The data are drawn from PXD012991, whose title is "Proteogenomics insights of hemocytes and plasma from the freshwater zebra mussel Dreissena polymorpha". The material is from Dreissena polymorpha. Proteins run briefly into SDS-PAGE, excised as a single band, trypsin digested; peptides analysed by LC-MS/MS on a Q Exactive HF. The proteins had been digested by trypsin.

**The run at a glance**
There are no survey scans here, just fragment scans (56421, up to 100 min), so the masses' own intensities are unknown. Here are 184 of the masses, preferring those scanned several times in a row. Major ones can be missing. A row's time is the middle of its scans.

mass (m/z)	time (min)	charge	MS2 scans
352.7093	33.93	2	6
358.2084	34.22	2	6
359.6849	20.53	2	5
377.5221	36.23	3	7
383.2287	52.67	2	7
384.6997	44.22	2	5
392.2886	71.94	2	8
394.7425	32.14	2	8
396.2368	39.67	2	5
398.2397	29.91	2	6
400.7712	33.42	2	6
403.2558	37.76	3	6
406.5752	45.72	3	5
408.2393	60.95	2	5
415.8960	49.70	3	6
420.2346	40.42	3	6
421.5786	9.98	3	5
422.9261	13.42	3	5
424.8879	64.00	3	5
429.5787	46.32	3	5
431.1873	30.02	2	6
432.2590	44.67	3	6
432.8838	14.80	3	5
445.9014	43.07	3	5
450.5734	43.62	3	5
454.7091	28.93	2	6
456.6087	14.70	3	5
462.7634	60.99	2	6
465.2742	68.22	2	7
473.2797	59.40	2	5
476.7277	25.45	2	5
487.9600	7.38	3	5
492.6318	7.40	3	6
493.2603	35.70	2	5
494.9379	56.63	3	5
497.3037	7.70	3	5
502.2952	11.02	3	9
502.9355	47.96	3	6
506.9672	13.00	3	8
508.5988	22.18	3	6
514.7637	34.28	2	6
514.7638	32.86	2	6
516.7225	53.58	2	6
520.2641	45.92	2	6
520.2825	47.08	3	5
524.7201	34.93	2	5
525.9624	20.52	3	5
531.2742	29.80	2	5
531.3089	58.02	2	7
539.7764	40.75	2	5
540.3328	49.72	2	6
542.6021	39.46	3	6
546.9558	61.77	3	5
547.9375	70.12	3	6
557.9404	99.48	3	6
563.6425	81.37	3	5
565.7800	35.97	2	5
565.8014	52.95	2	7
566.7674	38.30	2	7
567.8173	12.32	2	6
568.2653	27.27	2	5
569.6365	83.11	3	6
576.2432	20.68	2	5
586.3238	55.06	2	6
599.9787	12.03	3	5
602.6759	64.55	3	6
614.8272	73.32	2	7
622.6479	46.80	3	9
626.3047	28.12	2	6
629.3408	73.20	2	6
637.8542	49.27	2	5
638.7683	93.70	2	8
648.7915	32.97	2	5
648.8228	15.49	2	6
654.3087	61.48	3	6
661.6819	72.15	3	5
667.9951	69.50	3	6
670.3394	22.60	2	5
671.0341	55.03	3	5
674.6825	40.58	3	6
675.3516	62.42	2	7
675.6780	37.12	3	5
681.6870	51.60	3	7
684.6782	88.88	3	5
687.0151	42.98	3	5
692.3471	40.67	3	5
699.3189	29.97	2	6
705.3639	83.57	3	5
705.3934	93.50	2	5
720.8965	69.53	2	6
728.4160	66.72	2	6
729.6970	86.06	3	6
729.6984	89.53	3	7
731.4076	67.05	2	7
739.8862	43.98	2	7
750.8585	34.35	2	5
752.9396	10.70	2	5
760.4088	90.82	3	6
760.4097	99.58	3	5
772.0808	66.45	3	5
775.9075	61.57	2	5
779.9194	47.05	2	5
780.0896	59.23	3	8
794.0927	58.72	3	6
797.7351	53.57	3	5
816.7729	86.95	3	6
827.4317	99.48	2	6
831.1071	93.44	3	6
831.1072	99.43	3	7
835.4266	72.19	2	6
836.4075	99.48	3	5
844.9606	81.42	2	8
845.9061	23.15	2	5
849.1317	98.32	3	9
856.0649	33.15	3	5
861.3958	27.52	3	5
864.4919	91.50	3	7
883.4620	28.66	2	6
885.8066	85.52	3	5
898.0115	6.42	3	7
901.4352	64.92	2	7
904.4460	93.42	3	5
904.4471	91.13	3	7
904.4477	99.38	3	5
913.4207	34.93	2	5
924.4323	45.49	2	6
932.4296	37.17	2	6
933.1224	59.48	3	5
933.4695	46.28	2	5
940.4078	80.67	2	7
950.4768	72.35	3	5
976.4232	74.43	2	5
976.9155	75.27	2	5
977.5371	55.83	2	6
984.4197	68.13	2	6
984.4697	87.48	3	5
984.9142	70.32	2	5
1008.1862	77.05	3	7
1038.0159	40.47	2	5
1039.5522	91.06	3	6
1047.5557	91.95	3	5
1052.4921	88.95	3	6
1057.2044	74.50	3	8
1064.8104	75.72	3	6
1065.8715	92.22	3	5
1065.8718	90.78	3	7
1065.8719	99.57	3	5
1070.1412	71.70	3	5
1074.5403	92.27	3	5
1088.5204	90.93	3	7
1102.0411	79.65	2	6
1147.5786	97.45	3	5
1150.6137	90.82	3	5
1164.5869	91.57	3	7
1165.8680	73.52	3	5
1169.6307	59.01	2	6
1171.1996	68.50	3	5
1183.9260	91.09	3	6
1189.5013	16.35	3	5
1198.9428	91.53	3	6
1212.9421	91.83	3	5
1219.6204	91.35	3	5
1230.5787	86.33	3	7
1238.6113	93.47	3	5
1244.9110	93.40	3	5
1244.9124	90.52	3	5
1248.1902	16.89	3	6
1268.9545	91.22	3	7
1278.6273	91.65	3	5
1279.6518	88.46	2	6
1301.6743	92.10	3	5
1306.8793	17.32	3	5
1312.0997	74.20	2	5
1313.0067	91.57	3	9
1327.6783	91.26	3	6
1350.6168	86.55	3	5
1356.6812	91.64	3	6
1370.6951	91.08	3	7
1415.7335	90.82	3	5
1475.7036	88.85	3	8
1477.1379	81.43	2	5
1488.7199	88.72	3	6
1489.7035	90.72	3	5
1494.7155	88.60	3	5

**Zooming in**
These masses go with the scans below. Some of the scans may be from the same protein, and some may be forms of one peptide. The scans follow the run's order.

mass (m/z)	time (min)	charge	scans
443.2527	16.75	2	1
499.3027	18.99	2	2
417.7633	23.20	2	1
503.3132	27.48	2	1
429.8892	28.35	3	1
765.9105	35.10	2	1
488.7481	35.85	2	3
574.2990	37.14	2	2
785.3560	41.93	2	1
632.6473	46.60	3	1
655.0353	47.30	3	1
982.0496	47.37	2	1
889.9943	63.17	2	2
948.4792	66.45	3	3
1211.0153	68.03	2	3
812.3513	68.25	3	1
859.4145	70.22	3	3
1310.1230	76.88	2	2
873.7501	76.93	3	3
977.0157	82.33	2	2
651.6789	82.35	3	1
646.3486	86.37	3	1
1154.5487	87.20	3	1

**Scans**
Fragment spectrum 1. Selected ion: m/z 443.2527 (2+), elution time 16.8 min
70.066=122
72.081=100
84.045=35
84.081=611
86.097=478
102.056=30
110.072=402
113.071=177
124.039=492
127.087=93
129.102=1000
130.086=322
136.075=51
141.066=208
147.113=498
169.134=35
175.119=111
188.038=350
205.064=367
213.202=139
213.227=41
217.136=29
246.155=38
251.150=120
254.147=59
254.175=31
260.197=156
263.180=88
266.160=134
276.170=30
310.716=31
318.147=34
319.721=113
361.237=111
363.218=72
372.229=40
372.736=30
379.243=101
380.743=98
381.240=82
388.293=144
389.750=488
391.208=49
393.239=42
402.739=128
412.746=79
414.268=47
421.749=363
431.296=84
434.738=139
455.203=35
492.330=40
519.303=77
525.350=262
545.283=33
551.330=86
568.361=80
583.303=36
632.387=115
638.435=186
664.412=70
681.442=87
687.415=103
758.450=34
Marked peaks:
147.113: y1
260.197: y2
431.296: y3
568.361: y4
681.442: y5
205.064: b2
318.147: b3
455.203: b4
129.102: y1-H2O
130.086: y1-NH3
414.268: y3-NH3
551.330: y4-NH3
276.170: y4-NH3++
664.412: y5-NH3
141.066: b2-CH4SO
391.208: b4-CH4SO
434.738: precursor-NH3++
84.081: immonium K-NH3
86.097: immonium L/I
110.072: immonium H
Proposed sequence: GM[Oxidation]LHK[Carbamyl]LK
How sure: 85%
Alternative assignments: other 15%
Protein: phosphoenolpyruvate carboxykinase (GTP) (DPMN_174514, A0A9D4E6I1)

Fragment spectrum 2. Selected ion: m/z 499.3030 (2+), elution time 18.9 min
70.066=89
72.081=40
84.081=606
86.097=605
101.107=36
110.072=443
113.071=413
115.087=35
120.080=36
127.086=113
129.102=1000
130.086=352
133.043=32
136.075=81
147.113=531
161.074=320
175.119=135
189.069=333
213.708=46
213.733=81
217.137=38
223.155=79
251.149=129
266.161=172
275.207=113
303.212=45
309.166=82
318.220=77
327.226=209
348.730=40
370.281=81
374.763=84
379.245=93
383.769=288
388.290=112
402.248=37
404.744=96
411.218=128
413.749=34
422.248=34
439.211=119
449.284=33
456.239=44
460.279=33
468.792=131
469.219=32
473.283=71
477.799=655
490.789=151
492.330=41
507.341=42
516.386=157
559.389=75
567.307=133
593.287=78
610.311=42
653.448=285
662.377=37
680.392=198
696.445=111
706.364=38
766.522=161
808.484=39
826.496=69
Marked peaks:
147.113: y1
275.207: y2
388.290: y3
516.386: y4
653.448: y5
327.226: y5++
766.522: y6
383.769: y6++
449.284: y7++
610.311: b5
129.102: y1-H2O
130.086: y1-NH3
370.281: y3-H2O
593.287: b5-NH3
706.364: b6-NH3
490.789: precursor-NH3++
379.245: int LHK
492.330: int LHKL
507.341: int HKLK
84.081: immonium K-NH3
86.097: immonium L/I
101.107: immonium K
110.072: immonium H
Proposed sequence: [Carbamyl]-GMLHKLKK
How sure: 65%
Alternative assignments: GMLHK[Carbamyl]LKK 5%; other 30%
Protein: phosphoenolpyruvate carboxykinase (GTP) (DPMN_174514, A0A9D4E6I1), if the peptide is right

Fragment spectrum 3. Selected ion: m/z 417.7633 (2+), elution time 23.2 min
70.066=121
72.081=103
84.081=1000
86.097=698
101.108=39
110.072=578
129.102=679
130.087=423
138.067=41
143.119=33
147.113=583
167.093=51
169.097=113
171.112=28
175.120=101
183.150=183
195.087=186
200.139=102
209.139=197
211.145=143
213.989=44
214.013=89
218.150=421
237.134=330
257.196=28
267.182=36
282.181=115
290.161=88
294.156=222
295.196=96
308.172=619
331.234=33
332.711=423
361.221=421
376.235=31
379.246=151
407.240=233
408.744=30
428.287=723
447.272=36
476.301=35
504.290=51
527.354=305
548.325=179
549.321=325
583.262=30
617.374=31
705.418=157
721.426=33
Marked peaks:
147.113: y1
218.150: y2
331.234: y3
428.287: y4
527.354: y5
332.711: y6++
361.221: y7++
171.112: b2
308.172: b3
407.240: b4
504.290: b5
617.374: b6
129.102: y1-H2O
130.087: y1-NH3
200.139: y2-H2O
290.161: b3-H2O
143.119: a2
379.246: a4
476.301: a5
167.093: int GH-CO
183.150: int PI-CO
195.087: int GH
209.139: int HV-CO
211.145: int PI
237.134: int HV
282.181: int PIA
294.156: int GHV
447.272: int HVPI
70.066: immonium P
72.081: immonium V
84.081: immonium K-NH3
86.097: immonium L/I
101.108: immonium K
110.072: immonium H
Proposed sequence: LGHVPIAK
How sure: 99%
Protein: phosphoenolpyruvate carboxykinase (GTP) (DPMN_174514, A0A9D4E6I1)

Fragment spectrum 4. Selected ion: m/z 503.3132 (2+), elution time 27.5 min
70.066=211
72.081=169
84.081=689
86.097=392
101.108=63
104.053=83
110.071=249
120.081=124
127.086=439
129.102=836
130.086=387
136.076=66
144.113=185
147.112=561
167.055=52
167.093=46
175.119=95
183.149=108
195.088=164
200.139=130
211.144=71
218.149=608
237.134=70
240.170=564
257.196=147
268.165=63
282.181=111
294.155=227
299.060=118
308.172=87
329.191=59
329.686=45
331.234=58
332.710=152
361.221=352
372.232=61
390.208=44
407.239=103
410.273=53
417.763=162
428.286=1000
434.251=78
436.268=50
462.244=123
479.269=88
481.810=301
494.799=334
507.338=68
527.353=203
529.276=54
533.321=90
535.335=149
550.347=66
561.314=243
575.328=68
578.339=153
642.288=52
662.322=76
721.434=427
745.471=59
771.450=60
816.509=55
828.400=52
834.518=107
Against scan 3, the neutral mass is about 171.10 Da heavier. Recurring here: that scan's y1, y2, y3, y4, y5, y6++ and y7++. Shifted by that mass: that scan's b3 to 479.269 (b4 here), b4 to 578.339 (b5 here).
Marked peaks:
147.112: y1
218.149: y2
331.234: y3
428.286: y4
527.353: y5
332.710: y6++
721.434: y7
361.221: y7++
834.518: y8
417.763: y8++
479.269: b4
578.339: b5
129.102: y1-H2O
130.086: y1-NH3
200.139: y2-H2O
410.273: y4-H2O
268.165: b2-NH3
462.244: b4-NH3
561.314: b5-NH3
329.191: b6-H2O++
329.686: b6-NH3++
771.450: b7-NH3
144.113: a1
257.196: a2
550.347: a5
494.799: precursor-NH3++
167.093: int GH-CO
183.149: int PI-CO
195.088: int GH
211.144: int PI
237.134: int HV
282.181: int PIA
294.155: int GHV
308.172: int LGH
407.239: int LGHV
70.066: immonium P
72.081: immonium V
84.081: immonium K-NH3
86.097: immonium L/I
101.108: immonium K
110.071: immonium H
Proposed sequence: K[Carbamyl]LGHVPIAK
How sure: 80%
Alternative assignments: [Carbamyl]-KLGHVPIAK 10%
Protein: phosphoenolpyruvate carboxykinase (GTP) (DPMN_174514, A0A9D4E6I1)

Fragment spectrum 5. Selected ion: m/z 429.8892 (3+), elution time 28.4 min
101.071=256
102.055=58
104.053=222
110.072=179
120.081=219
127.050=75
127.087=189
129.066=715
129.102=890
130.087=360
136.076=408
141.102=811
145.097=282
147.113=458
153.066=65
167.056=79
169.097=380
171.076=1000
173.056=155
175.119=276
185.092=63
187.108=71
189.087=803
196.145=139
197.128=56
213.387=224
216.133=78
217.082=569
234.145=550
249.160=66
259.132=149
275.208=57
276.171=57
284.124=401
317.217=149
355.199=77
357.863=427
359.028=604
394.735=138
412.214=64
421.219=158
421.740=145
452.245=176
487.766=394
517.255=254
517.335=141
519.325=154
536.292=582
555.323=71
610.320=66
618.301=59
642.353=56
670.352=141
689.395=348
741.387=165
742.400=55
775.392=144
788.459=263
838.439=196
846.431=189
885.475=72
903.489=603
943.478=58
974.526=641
Marked peaks:
147.113: y1
234.145: y2
689.395: y6
788.459: y7
394.735: y7++
903.489: y8
452.245: y8++
974.526: y9
487.766: y9++
536.292: y10++
357.863: y10+++
217.082: b2
129.102: y1-H2O
130.087: y1-NH3
216.133: y2-H2O
885.475: y8-H2O
189.087: a2
284.124: int DPA
102.055: immonium E
Proposed sequence: TDPADVARVESK
How sure: 99%
Protein: phosphoenolpyruvate carboxykinase (GTP) (DPMN_174514, A0A9D4E6I1)

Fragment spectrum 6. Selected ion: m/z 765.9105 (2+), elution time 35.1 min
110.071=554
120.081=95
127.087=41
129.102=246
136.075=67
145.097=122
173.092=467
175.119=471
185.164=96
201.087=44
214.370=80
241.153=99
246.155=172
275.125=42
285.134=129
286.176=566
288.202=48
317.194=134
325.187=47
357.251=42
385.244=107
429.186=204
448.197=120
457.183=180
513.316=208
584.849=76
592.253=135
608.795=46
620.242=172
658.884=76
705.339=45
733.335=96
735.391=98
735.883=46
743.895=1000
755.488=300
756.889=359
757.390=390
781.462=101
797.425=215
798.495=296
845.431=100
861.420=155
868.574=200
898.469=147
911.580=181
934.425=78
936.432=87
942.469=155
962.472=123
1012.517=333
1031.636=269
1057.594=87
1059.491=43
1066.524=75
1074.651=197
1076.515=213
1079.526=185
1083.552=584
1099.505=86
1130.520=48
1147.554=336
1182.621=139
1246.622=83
Marked peaks:
175.119: y1
798.495: y6
911.580: y7
1074.651: y8
457.183: b4
620.242: b5
733.335: b6
513.316: y4-NH3
781.462: y6-NH3
429.186: a4
592.253: a5
705.339: a6
448.197: int FHY
110.071: immonium H
120.081: immonium F
136.075: immonium Y
Proposed sequence: GDFHYLPK[Carbamyl]KVQR
How sure: 30%
Alternative assignments: GDFHYLPKK[Carbamyl]VQR 10%; other 60%
Protein: phosphoenolpyruvate carboxykinase (GTP) (DPMN_174514, A0A9D4E6I1), if the peptide is right

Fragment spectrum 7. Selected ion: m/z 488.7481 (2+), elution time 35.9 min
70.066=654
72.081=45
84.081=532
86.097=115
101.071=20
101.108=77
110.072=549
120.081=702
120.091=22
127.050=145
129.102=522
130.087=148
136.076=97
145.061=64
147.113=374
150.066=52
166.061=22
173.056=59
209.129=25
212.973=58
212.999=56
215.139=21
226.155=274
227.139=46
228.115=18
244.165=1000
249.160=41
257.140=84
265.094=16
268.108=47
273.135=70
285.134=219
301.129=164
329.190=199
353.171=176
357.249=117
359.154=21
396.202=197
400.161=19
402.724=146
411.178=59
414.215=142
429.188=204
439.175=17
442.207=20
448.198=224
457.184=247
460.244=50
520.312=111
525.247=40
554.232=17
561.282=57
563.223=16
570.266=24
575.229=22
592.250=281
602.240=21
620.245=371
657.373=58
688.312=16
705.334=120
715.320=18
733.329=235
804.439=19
Marked peaks:
147.113: y1
244.165: y2
357.249: y3
520.312: y4
657.373: y5
329.190: y5++
804.439: y6
402.724: y6++
173.056: b2
457.184: b4
620.245: b5
733.329: b6
129.102: y1-H2O
130.087: y1-NH3
226.155: y2-H2O
227.139: y2-NH3
439.175: b4-H2O
602.240: b5-H2O
715.320: b6-H2O
145.061: a2
429.188: a4
592.250: a5
705.334: a6
257.140: int FH-CO
273.135: int HY-CO
285.134: int FH
301.129: int HY
400.161: int DFH
414.215: int HYL
448.198: int FHY
561.282: int FHYL
563.223: int DFHY
70.066: immonium P
84.081: immonium K-NH3
86.097: immonium L/I
101.108: immonium K
110.072: immonium H
120.081: immonium F
136.076: immonium Y
Proposed sequence: GDFHYLPK
How sure: 99%
Protein: phosphoenolpyruvate carboxykinase (GTP) (DPMN_174514, A0A9D4E6I1)

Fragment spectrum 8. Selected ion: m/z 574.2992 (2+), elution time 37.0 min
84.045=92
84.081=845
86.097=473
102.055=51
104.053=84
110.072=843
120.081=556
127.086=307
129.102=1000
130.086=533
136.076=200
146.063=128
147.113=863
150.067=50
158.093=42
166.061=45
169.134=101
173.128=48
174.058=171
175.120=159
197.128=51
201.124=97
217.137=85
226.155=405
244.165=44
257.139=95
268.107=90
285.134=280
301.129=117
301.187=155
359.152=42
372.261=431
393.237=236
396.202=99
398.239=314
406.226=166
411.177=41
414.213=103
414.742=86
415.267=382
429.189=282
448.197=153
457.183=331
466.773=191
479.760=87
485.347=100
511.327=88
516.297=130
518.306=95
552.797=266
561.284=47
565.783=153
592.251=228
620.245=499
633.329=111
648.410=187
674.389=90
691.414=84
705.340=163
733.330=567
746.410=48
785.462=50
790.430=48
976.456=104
Relative to scan 7, the neutral mass is about 171.10 Da heavier. Shared peaks include that scan's b4, b5, b6 and y1. Moved by the same mass, divided by the ion's charge: that scan's y2 to 415.267 (y3 here), y4 to 691.414 (y5 here), y5++ to 414.742 (y6++ here).
Marked peaks:
147.113: y1
415.267: y3
691.414: y5
414.742: y6++
457.183: b4
620.245: b5
733.330: b6
129.102: y1-H2O
130.086: y1-NH3
301.187: y2-NH3
398.239: y3-NH3
511.327: y4-NH3
674.389: y5-NH3
406.226: y6-NH3++
479.760: y7-NH3++
429.189: a4
592.251: a5
705.340: a6
565.783: precursor-NH3++
257.139: int FH-CO
285.134: int FH
301.129: int HY
414.213: int HYL
448.197: int FHY
561.284: int FHYL
84.081: immonium K-NH3
86.097: immonium L/I
110.072: immonium H
120.081: immonium F
136.076: immonium Y
Proposed sequence: GDFHYLPK[Carbamyl]K
How sure: 90%
Protein: phosphoenolpyruvate carboxykinase (GTP) (DPMN_174514, A0A9D4E6I1)

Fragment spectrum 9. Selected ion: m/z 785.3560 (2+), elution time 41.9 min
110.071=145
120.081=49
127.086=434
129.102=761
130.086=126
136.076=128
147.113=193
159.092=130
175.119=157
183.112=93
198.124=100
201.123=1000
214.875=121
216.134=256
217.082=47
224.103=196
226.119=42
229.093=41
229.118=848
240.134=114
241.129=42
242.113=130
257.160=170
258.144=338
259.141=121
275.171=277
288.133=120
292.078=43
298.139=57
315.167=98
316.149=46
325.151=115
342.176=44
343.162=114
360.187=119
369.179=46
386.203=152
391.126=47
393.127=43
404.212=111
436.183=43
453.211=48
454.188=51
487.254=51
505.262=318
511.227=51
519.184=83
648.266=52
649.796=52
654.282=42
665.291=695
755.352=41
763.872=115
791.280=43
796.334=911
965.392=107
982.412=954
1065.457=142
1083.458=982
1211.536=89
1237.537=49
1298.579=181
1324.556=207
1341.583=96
Marked peaks:
147.113: y1
275.171: y2
404.212: y3
505.262: y4
665.291: y5
796.334: y6
982.412: y7
1083.458: y8
1341.583: y10
229.118: b2
316.149: b3
487.254: b4
453.211: b7++
1065.457: b8
648.266: b10++
129.102: y1-H2O
130.086: y1-NH3
257.160: y2-H2O
258.144: y2-NH3
386.203: y3-H2O
965.392: y7-NH3
1237.537: y9-NH3
1324.556: y10-NH3
298.139: b3-H2O
201.123: a2
217.082: int ES
241.129: int SK[Carbamyl]-H2O
259.141: int SK[Carbamyl]
288.133: int TW
292.078: int MC[Carbamidomethyl]
342.176: int SK[Carbamyl]T-H2O
360.187: int SK[Carbamyl]T
391.126: int C[Carbamidomethyl]TE
393.127: int MC[Carbamidomethyl]T
519.184: int C[Carbamidomethyl]TEQ
159.092: immonium W
Proposed sequence: VESK[Carbamyl]TWMC[Carbamidomethyl]TEQK
How sure: 90%
Protein: phosphoenolpyruvate carboxykinase (GTP) (DPMN_174514, A0A9D4E6I1)

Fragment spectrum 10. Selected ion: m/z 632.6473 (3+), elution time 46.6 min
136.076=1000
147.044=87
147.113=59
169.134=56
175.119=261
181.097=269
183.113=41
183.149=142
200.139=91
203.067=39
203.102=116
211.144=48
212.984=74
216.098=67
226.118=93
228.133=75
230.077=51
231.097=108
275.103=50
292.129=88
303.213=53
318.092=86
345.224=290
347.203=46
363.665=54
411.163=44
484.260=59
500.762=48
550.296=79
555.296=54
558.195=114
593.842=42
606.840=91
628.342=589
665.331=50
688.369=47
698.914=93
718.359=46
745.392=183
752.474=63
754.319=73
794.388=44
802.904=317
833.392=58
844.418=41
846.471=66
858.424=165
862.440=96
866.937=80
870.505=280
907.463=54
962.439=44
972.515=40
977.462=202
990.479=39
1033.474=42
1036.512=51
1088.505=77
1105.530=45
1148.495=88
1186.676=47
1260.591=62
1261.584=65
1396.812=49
Marked peaks:
175.119: y1
345.224: y3
628.342: y6
844.418: y8
500.762: y9++
550.296: y10++
606.840: y11++
688.369: y12++
745.392: y13++
802.904: y14++
866.937: y15++
292.129: b2
794.388: y14-NH3++
858.424: y15-NH3++
275.103: b2-NH3
230.077: int DN
136.076: immonium Y
Proposed sequence: YQDNYIVRTDPADVAR
How sure: 99%
Protein: phosphoenolpyruvate carboxykinase (GTP) (DPMN_174514, A0A9D4E6I1)

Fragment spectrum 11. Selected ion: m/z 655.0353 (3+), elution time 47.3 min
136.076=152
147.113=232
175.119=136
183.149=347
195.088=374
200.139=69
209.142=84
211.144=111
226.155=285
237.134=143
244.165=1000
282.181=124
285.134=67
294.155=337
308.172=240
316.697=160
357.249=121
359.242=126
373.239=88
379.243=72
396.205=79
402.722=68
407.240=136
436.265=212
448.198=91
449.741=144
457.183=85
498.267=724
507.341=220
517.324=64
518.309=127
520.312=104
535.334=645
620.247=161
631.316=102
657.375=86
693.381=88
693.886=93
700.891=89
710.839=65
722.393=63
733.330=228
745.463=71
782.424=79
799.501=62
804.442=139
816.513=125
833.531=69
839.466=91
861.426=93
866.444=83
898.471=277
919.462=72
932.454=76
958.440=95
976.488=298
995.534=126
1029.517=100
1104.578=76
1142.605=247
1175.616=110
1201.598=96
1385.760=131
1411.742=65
Relative to scan 7, this peptide measures about 986.60 Da heavier. Recurring here: scan 7's y1, y2, y3, y4, y5, y6 and y6++.
Marked peaks:
147.113: y1
244.165: y2
357.249: y3
520.312: y4
657.375: y5
804.442: y6
402.722: y6++
919.462: y7
976.488: y8
436.265: b4
535.334: b5
316.697: b6++
745.463: b7
373.239: b7++
816.513: b8
722.393: b13++
226.155: y2-H2O
1201.598: y10-NH3
1411.742: y12-NH3
282.181: b3-NH3
517.324: b5-H2O
518.309: b5-NH3
507.341: a5
294.155: int GHV
308.172: int LGH
407.240: int LGHV
448.198: int FHY
457.183: int GDFH
136.076: immonium Y
Proposed sequence: KLGHVPIAK[Carbamyl]GDFHYLPK
How sure: 80%
Alternative assignments: other 20%
Protein: phosphoenolpyruvate carboxykinase (GTP) (DPMN_174514, A0A9D4E6I1), if the peptide is right

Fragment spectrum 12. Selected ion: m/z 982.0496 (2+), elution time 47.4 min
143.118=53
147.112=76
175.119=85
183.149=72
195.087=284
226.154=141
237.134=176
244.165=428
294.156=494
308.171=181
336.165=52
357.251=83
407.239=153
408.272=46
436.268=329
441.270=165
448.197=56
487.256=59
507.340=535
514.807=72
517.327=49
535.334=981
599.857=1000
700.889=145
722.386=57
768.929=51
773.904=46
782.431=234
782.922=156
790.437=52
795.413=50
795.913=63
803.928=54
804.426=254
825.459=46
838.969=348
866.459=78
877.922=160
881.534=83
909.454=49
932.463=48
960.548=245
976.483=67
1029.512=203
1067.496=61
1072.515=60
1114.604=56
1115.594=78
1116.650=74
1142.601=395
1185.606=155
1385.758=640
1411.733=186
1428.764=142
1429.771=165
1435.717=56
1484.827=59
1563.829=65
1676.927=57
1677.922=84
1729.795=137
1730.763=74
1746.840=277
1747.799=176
Relative to scan 7, the neutral mass is about 986.60 Da heavier. Recurring here: that scan's y1, y2, y3 and y6.
Marked peaks:
147.112: y1
244.165: y2
357.251: y3
804.426: y6
976.483: y8
1428.764: y12
436.268: b4
535.334: b5
722.386: b13++
803.928: b14++
226.154: y2-H2O
1411.733: y12-NH3
517.327: b5-H2O
795.413: b14-NH3++
408.272: a4
507.340: a5
294.156: int GHV
308.171: int LGH
407.239: int LGHV
448.197: int FHY
795.913: b14-NH3++ M+1
1429.771: y12 M+1
Proposed sequence: KLGHVPIAK[Carbamyl]GDFHYLPK
How sure: 80%
Alternative assignments: other 20%
Protein: phosphoenolpyruvate carboxykinase (GTP) (DPMN_174514, A0A9D4E6I1), if the peptide is right

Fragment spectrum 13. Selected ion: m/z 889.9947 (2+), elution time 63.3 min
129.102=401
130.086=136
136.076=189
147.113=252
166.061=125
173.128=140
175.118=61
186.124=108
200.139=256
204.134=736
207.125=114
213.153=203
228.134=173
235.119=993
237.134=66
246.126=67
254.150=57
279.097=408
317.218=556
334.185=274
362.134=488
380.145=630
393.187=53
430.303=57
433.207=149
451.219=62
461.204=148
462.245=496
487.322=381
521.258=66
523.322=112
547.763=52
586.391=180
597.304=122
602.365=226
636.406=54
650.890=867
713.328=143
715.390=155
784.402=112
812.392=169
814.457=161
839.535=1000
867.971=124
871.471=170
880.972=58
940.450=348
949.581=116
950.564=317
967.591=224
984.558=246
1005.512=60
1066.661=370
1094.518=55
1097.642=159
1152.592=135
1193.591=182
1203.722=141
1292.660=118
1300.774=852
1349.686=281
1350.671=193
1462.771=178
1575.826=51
Marked peaks:
147.113: y1
204.134: y2
317.218: y3
430.303: y4
487.322: y5
586.391: y6
839.535: y9
967.591: y10
1066.661: y11
1203.722: y12
602.365: y12++
1300.774: y13
650.890: y13++
279.097: b2
380.145: b3
713.328: b6
812.392: b7
940.450: b8
1094.518: b10
547.763: b10++
1193.591: b11
597.304: b11++
1292.660: b12
1349.686: b13
1462.771: b14
129.102: y1-H2O
130.086: y1-NH3
186.124: y2-H2O
950.564: y10-NH3
362.134: b3-H2O
461.204: b4-H2O
784.402: a7
200.139: int VQ-CO
207.125: int PH-CO
228.134: int VQ
235.119: int PH
237.134: int HV
254.150: int PGV
334.185: int VPH
462.245: int PHVQ
523.322: int PGVVGI
136.076: immonium Y
Proposed sequence: YDTVPHVQPGVVGILGK
How sure: 99%
Protein: phosphoenolpyruvate carboxykinase (GTP) (DPMN_174514, A0A9D4E6I1)

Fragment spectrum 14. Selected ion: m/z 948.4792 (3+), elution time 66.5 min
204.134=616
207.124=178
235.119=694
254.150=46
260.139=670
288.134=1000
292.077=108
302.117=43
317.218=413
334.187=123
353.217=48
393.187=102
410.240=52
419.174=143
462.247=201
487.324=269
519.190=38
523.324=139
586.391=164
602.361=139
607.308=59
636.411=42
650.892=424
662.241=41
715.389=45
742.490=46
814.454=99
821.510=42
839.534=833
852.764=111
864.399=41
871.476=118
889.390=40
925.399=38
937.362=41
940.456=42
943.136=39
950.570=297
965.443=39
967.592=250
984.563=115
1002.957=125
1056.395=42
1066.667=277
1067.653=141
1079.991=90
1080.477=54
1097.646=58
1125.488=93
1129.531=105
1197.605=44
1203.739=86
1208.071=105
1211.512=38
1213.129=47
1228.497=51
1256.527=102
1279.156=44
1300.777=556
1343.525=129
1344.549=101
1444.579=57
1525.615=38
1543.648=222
Relative to scan 13, this peptide measures about 1064.44 Da heavier. The peaks in common include scan 13's y6, y9, y10, y11, y12, y12++, y13 and y13++. Moved by the same mass, divided by the ion's charge: that scan's b2 to 1343.525 (b10 here), b3 to 1444.579 (b11 here), b10++ to 1079.991 (b18++ here), b11++ to 1129.531 (b19++ here).
Marked peaks:
204.134: y2
317.218: y3
487.324: y5
586.391: y6
742.490: y8
839.534: y9
967.592: y10
1066.667: y11
1203.739: y12
602.361: y12++
1300.777: y13
650.892: y13++
1213.129: y22++
852.764: y23+++
288.134: b2
419.174: b3
937.362: b7
1228.497: b9
1343.525: b10
1444.579: b11
1543.648: b12
889.390: b14++
1002.957: b16++
1079.991: b18++
1129.531: b19++
950.570: y10-NH3
662.241: b5-H2O
1525.615: b12-H2O
260.139: a2
207.124: int PH-CO
235.119: int PH
254.150: int PGV
292.077: int MC[Carbamidomethyl]
334.187: int VPH
353.217: int PGVV
410.240: int PGVVG
462.247: int PHVQ
519.190: int C[Carbamidomethyl]TEQ
523.324: int PGVVGI
Proposed sequence: TWMC[Carbamidomethyl]TEQKYDTVPHVQPGVVGILGK
How sure: 99%
Protein: phosphoenolpyruvate carboxykinase (GTP) (DPMN_174514, A0A9D4E6I1)

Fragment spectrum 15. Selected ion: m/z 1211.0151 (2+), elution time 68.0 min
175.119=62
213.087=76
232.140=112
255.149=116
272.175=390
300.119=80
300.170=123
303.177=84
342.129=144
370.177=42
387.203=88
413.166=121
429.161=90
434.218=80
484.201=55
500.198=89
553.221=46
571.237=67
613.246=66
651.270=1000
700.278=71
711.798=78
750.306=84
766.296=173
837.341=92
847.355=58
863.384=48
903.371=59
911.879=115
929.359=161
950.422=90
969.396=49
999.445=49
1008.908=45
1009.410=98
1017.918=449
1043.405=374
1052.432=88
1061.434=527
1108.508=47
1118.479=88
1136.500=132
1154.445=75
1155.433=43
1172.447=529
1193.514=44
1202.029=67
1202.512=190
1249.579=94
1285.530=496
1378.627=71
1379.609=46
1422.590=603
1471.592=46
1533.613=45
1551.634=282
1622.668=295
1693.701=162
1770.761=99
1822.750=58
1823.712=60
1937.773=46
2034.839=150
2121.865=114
Marked peaks:
175.119: y1
232.140: y2
303.177: y3
434.218: y4
651.270: y6
766.296: y7
929.359: y8
1043.405: y9
1172.447: y10
1285.530: y11
1422.590: y12
711.798: y12++
1551.634: y13
1622.668: y14
1693.701: y15
847.355: y15++
1822.750: y16
911.879: y16++
1937.773: y17
969.396: y17++
2034.839: y18
1017.918: y18++
2121.865: y19
1061.434: y19++
300.170: b2
387.203: b3
999.445: b9
1136.500: b10
1249.579: b11
1378.627: b12
1770.761: b15
1154.445: y10-H2O
1533.613: y13-H2O
903.371: y16-NH3++
1008.908: y18-H2O++
1009.410: y18-NH3++
1052.432: y19-H2O++
272.175: a2
1108.508: a10
1202.512: precursor-NH3++
213.087: int PD
300.119: int SPD
342.129: int PDE
413.166: int PDEA
429.161: int SPDE
484.201: int PDEAA
613.246: int PDEAAE
Proposed sequence: WISPDEAAEHLENYDGC[Carbamidomethyl]MAGR
How sure: 99%
Protein: phosphoenolpyruvate carboxykinase (GTP) (DPMN_174514, A0A9D4E6I1)

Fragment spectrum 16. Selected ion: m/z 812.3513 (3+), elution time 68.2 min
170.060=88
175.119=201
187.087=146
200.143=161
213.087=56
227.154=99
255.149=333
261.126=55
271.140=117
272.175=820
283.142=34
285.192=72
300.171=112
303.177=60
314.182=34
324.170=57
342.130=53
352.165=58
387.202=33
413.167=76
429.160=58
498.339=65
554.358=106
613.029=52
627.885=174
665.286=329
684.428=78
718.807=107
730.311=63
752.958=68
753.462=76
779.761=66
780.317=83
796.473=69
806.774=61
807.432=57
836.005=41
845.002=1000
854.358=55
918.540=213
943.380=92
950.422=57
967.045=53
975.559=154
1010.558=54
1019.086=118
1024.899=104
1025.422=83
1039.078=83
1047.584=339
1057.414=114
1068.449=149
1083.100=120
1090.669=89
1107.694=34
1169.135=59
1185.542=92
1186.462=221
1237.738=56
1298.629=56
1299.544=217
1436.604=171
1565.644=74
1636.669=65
Compared with scan 15, the neutral mass is about 14.02 Da heavier. The peaks in common include that scan's b2, b3, y1 and y3. Shifted by that mass: scan 15's y6 to 665.286, y7 to 780.317, y8 to 943.380, y9 to 1057.414, y10 to 1186.462.
Marked peaks:
175.119: y1
303.177: y3
665.286: y6
780.317: y7
943.380: y8
1057.414: y9
1186.462: y10
1299.544: y11
1436.604: y12
718.807: y12++
1565.644: y13
1636.669: y14
854.358: y15++
1068.449: y19++
300.171: b2
387.202: b3
272.175: a2
342.130: int PDE
413.167: int PDEA
429.160: int SPDE
Proposed sequence: WISPDEAAEHLENYDGC[Propionamide]MAGR
How sure: 70%
Alternative assignments: other 30%
Protein: phosphoenolpyruvate carboxykinase (GTP) (DPMN_174514, A0A9D4E6I1), if the peptide is right

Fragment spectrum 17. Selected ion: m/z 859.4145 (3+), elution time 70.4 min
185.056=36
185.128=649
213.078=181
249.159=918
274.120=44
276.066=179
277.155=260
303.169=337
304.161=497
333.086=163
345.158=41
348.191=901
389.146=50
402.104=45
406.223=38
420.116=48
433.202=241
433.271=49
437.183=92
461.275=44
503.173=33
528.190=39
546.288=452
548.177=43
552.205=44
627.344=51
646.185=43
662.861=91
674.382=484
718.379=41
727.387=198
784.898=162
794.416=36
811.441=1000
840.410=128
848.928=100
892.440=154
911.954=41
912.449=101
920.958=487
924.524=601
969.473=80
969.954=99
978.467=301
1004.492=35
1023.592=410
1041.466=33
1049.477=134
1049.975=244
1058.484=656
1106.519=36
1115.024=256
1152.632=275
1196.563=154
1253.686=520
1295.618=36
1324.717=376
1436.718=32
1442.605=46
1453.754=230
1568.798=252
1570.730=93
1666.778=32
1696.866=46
Marked peaks:
304.161: y2
433.202: y3
546.288: y4
674.382: y5
811.441: y6
406.223: y6++
924.524: y7
1023.592: y8
1152.632: y9
1253.686: y10
627.344: y10++
1324.717: y11
662.861: y11++
1453.754: y12
727.387: y12++
1568.798: y13
784.898: y13++
1696.866: y14
848.928: y14++
892.440: y15++
920.958: y16++
978.467: y17++
1058.484: y18++
1115.024: y19++
1196.563: y20++
185.128: b2
348.191: b3
461.275: b4
794.416: y6-NH3
1436.718: y12-NH3
718.379: y12-H2O++
840.410: y14-NH3++
911.954: y16-H2O++
912.449: y16-NH3++
969.473: y17-H2O++
969.954: y17-NH3++
1049.477: y18-H2O++
1049.975: y18-NH3++
1106.519: y19-NH3++
249.159: int IY-CO
274.120: int IC[Carbamidomethyl]
276.066: int C[Carbamidomethyl]D
277.155: int IY
333.086: int C[Carbamidomethyl]DG
389.146: int IC[Carbamidomethyl]D
420.116: int C[Carbamidomethyl]DGS
437.183: int YIC[Carbamidomethyl]
Proposed sequence: AIYIC[Carbamidomethyl]DGSQDEATEVIHKLEER
How sure: 99%
Protein: phosphoenolpyruvate carboxykinase (GTP) (DPMN_174514, A0A9D4E6I1)

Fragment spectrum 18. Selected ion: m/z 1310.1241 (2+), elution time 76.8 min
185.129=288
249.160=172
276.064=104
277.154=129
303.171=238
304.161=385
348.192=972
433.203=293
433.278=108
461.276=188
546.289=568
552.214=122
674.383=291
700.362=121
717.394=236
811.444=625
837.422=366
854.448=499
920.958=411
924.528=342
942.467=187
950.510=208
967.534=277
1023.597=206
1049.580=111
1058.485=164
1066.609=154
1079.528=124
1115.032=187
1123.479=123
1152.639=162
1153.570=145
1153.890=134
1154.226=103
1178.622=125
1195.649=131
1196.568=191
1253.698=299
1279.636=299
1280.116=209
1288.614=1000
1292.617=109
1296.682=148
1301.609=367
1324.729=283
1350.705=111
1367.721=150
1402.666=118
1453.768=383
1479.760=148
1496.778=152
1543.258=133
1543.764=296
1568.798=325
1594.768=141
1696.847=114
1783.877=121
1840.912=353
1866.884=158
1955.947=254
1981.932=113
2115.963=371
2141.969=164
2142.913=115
Marked peaks: no ion series assigned
Proposed sequence: not identified

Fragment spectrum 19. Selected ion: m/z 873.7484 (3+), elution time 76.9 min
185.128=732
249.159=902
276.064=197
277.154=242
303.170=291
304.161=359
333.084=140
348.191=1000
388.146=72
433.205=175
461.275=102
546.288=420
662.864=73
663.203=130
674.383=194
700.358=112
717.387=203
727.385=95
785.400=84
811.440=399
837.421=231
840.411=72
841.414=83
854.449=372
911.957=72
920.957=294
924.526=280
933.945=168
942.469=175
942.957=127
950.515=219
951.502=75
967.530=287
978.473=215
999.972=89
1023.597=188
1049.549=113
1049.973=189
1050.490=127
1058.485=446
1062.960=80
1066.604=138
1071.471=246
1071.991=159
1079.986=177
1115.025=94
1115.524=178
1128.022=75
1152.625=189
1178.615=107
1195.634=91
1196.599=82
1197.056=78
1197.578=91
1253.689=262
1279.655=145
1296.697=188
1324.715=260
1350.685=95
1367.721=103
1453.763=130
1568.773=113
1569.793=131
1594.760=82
Marked peaks: no ion series assigned
Proposed sequence: not identified

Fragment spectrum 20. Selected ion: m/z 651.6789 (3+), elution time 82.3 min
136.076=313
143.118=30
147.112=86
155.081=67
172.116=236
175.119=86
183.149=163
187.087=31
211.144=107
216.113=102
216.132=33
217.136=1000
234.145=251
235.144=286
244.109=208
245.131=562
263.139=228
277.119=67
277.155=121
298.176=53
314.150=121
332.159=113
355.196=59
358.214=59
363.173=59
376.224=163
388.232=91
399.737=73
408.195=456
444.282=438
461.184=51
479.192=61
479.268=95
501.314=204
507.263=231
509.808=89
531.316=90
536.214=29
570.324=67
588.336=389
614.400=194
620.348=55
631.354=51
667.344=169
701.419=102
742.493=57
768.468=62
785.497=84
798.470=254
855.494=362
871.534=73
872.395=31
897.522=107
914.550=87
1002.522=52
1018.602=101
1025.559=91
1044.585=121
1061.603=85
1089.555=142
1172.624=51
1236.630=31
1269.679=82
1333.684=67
Marked peaks:
147.112: y1
234.145: y2
444.282: y4
531.316: y5
588.336: y6
701.419: y7
798.470: y8
399.737: y8++
855.494: y9
1002.522: y10
1089.555: y11
1236.630: y12
1333.684: y13
667.344: y13++
245.131: b2
408.195: b3
507.263: b4
620.348: b5
216.132: y2-H2O
570.324: y6-H2O
1025.559: y11-CH4SO
1172.624: y12-CH4SO
1269.679: y13-CH4SO
217.136: a2
479.268: a4
155.081: int GP
183.149: int IP-CO
211.144: int IP
235.144: int YV-CO
263.139: int YV
277.155: int LY
298.176: int SPL
314.150: int PFS-H2O
332.159: int PFS
355.196: int PIGS
358.214: int IPF
376.224: int LYV
536.214: int PFSM[Oxidation]G
136.076: immonium Y
Proposed sequence: MLYVIPFSM[Oxidation]GPIGSPLSK
How sure: 99%
Protein: phosphoenolpyruvate carboxykinase (GTP) (DPMN_174514, A0A9D4E6I1)

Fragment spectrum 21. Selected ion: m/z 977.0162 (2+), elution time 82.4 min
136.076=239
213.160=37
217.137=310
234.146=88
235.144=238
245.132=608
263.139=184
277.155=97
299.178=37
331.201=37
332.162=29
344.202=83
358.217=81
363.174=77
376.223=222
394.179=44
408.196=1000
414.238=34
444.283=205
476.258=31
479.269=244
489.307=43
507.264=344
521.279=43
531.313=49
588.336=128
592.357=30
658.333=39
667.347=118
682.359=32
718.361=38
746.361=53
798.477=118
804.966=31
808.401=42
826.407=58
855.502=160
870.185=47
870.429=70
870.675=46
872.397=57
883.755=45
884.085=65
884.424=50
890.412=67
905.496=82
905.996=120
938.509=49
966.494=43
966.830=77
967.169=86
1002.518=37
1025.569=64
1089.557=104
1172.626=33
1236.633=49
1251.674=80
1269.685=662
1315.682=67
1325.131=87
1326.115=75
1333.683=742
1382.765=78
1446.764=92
The same neutral mass as scan 20, at another charge and at about the same time. The peaks in common include that scan's y6, y8, y9, y10, y11, y12, y13 and y13++.
Marked peaks:
234.146: y2
444.283: y4
531.313: y5
588.336: y6
798.477: y8
855.502: y9
1002.518: y10
1089.557: y11
1236.633: y12
1333.683: y13
667.347: y13++
1446.764: y14
245.132: b2
408.196: b3
507.264: b4
1025.569: y11-CH4SO
1172.626: y12-CH4SO
1269.685: y13-CH4SO
1315.682: y13-H2O
658.333: y13-H2O++
1382.765: y14-CH4SO
217.137: a2
479.269: a4
213.160: int VI
235.144: int YV-CO
263.139: int YV
277.155: int LY
332.162: int PFS
376.223: int LYV
489.307: int LYVI
136.076: immonium Y
Proposed sequence: MLYVIPFSM[Oxidation]GPIGSPLSK
How sure: 99%
Protein: phosphoenolpyruvate carboxykinase (GTP) (DPMN_174514, A0A9D4E6I1)

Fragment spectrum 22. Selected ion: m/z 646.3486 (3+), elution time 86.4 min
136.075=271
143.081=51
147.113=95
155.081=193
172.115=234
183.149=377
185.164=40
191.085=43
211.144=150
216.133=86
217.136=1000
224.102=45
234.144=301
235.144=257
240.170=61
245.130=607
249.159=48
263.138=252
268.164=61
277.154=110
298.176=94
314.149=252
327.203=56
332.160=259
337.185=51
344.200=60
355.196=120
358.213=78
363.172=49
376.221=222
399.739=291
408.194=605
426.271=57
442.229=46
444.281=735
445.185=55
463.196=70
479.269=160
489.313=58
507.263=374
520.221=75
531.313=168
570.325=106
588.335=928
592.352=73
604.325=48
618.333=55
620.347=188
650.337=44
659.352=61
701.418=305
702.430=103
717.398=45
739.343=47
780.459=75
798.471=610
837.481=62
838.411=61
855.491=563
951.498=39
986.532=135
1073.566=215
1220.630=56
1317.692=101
Relative to scan 20, this peptide measures about 15.99 Da lighter. The peaks in common include scan 20's y2, y4, y5, y6, y7, y8, y8++ and y9. Shifted by that mass, divided by the ion's charge: scan 20's y10 to 986.532, y11 to 1073.566, y12 to 1220.630, y13 to 1317.692, y13++ to 659.352.
Marked peaks:
147.113: y1
234.144: y2
444.281: y4
531.313: y5
588.335: y6
701.418: y7
798.471: y8
399.739: y8++
855.491: y9
986.532: y10
1073.566: y11
1220.630: y12
1317.692: y13
659.352: y13++
245.130: b2
408.194: b3
507.263: b4
620.347: b5
717.398: b6
951.498: b8
216.133: y2-H2O
426.271: y4-H2O
570.325: y6-H2O
780.459: y8-H2O
837.481: y9-H2O
650.337: y13-H2O++
217.136: a2
479.269: a4
592.352: a5
155.081: int GP
183.149: int IP-CO
211.144: int IP
235.144: int YV-CO
249.159: int LY-CO
263.138: int YV
268.164: int GPI
277.154: int LY
298.176: int SPL
314.149: int PFS-H2O
332.160: int PFS
355.196: int PIGS
358.213: int IPF
376.221: int LYV
520.221: int PFSMG
136.075: immonium Y
Proposed sequence: MLYVIPFSMGPIGSPLSK
How sure: 99%
Protein: phosphoenolpyruvate carboxykinase (GTP) (DPMN_174514, A0A9D4E6I1)

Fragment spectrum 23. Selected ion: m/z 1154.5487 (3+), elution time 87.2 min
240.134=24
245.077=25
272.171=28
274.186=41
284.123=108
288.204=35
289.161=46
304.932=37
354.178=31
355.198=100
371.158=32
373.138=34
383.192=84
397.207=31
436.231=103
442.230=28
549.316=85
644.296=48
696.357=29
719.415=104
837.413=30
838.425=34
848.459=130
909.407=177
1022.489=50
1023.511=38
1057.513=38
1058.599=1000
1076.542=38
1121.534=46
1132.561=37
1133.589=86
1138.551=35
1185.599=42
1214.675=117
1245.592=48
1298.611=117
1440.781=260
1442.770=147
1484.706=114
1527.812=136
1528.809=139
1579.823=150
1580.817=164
Marked peaks:
289.161: y3
436.231: y4
549.316: y5
719.415: y7
848.459: y8
1058.599: y10
1214.675: y12
1440.781: y14
1527.812: y15
1245.592: b11
245.077: int DE
284.123: int PEG
354.178: int PAGQ
371.158: int SPEG
383.192: int PEGV
397.207: int PIEG
696.357: int PIIDEQ
1528.809: y15 M+1
Proposed sequence: FC[Carbamidomethyl]TPAGQC[Carbamidomethyl]PIIDEQWESPEGVPIEGIIFGGR at M+2
How sure: 65%
Alternative assignments: FC[Carbamidomethyl]TPAGQC[Carbamidomethyl]PIIDEQ[Deamidated]WESPEGVPIEGIIFGGR at M+1 15%; FC[Carbamidomethyl]TPAGQ[Deamidated]C[Carbamidomethyl]PIIDEQWESPEGVPIEGIIFGGR at M+1 5%
Protein: a variant or close relative of phosphoenolpyruvate carboxykinase (GTP) (DPMN_174514, A0A9D4E6I1)

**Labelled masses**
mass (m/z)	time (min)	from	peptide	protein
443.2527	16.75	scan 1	GM[Oxidation]LHK[Carbamyl]LK	phosphoenolpyruvate carboxykinase (GTP) (A0A9D4E6I1)
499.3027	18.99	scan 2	[Carbamyl]-GMLHKLKK (uncertain)	phosphoenolpyruvate carboxykinase (GTP) (A0A9D4E6I1), if the peptide is right
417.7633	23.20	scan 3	LGHVPIAK	phosphoenolpyruvate carboxykinase (GTP) (A0A9D4E6I1)
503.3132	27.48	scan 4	K[Carbamyl]LGHVPIAK (site uncertain)	phosphoenolpyruvate carboxykinase (GTP) (A0A9D4E6I1)
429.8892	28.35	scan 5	TDPADVARVESK	phosphoenolpyruvate carboxykinase (GTP) (A0A9D4E6I1)
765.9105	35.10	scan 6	GDFHYLPK[Carbamyl]KVQR (only a guess)	phosphoenolpyruvate carboxykinase (GTP) (A0A9D4E6I1), if the peptide is right
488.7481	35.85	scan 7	GDFHYLPK	phosphoenolpyruvate carboxykinase (GTP) (A0A9D4E6I1)
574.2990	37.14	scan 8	GDFHYLPK[Carbamyl]K	phosphoenolpyruvate carboxykinase (GTP) (A0A9D4E6I1)
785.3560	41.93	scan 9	VESK[Carbamyl]TWMC[Carbamidomethyl]TEQK	phosphoenolpyruvate carboxykinase (GTP) (A0A9D4E6I1)
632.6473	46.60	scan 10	YQDNYIVRTDPADVAR	phosphoenolpyruvate carboxykinase (GTP) (A0A9D4E6I1)
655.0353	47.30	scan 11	KLGHVPIAK[Carbamyl]GDFHYLPK (uncertain)	phosphoenolpyruvate carboxykinase (GTP) (A0A9D4E6I1), if the peptide is right
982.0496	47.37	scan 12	KLGHVPIAK[Carbamyl]GDFHYLPK (uncertain)	phosphoenolpyruvate carboxykinase (GTP) (A0A9D4E6I1), if the peptide is right
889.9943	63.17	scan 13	YDTVPHVQPGVVGILGK	phosphoenolpyruvate carboxykinase (GTP) (A0A9D4E6I1)
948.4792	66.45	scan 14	TWMC[Carbamidomethyl]TEQKYDTVPHVQPGVVGILGK	phosphoenolpyruvate carboxykinase (GTP) (A0A9D4E6I1)
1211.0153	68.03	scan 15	WISPDEAAEHLENYDGC[Carbamidomethyl]MAGR	phosphoenolpyruvate carboxykinase (GTP) (A0A9D4E6I1)
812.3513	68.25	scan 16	WISPDEAAEHLENYDGC[Propionamide]MAGR (uncertain)	phosphoenolpyruvate carboxykinase (GTP) (A0A9D4E6I1), if the peptide is right
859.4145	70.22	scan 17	AIYIC[Carbamidomethyl]DGSQDEATEVIHKLEER	phosphoenolpyruvate carboxykinase (GTP) (A0A9D4E6I1)
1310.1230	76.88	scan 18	unassigned	-
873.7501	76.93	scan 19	unassigned	-
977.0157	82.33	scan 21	MLYVIPFSM[Oxidation]GPIGSPLSK	phosphoenolpyruvate carboxykinase (GTP) (A0A9D4E6I1)
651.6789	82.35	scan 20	MLYVIPFSM[Oxidation]GPIGSPLSK	phosphoenolpyruvate carboxykinase (GTP) (A0A9D4E6I1)
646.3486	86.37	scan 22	MLYVIPFSMGPIGSPLSK	phosphoenolpyruvate carboxykinase (GTP) (A0A9D4E6I1)
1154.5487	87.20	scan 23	FC[Carbamidomethyl]TPAGQC[Carbamidomethyl]PIIDEQWESPEGVPIEGIIFGGR at M+2 (uncertain)	a variant or close relative of phosphoenolpyruvate carboxykinase (GTP) (A0A9D4E6I1)

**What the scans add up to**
- Scans 1, 3, 4, 5, 7, 8, 9, 10, 13, 14, 15, 17, 20, 21, 22 and 23: 14 peptides of phosphoenolpyruvate carboxykinase (GTP) (DPMN_174514, A0A9D4E6I1) or of its close relatives. Scans 2, 6, 11, 12 and 16 may belong here too.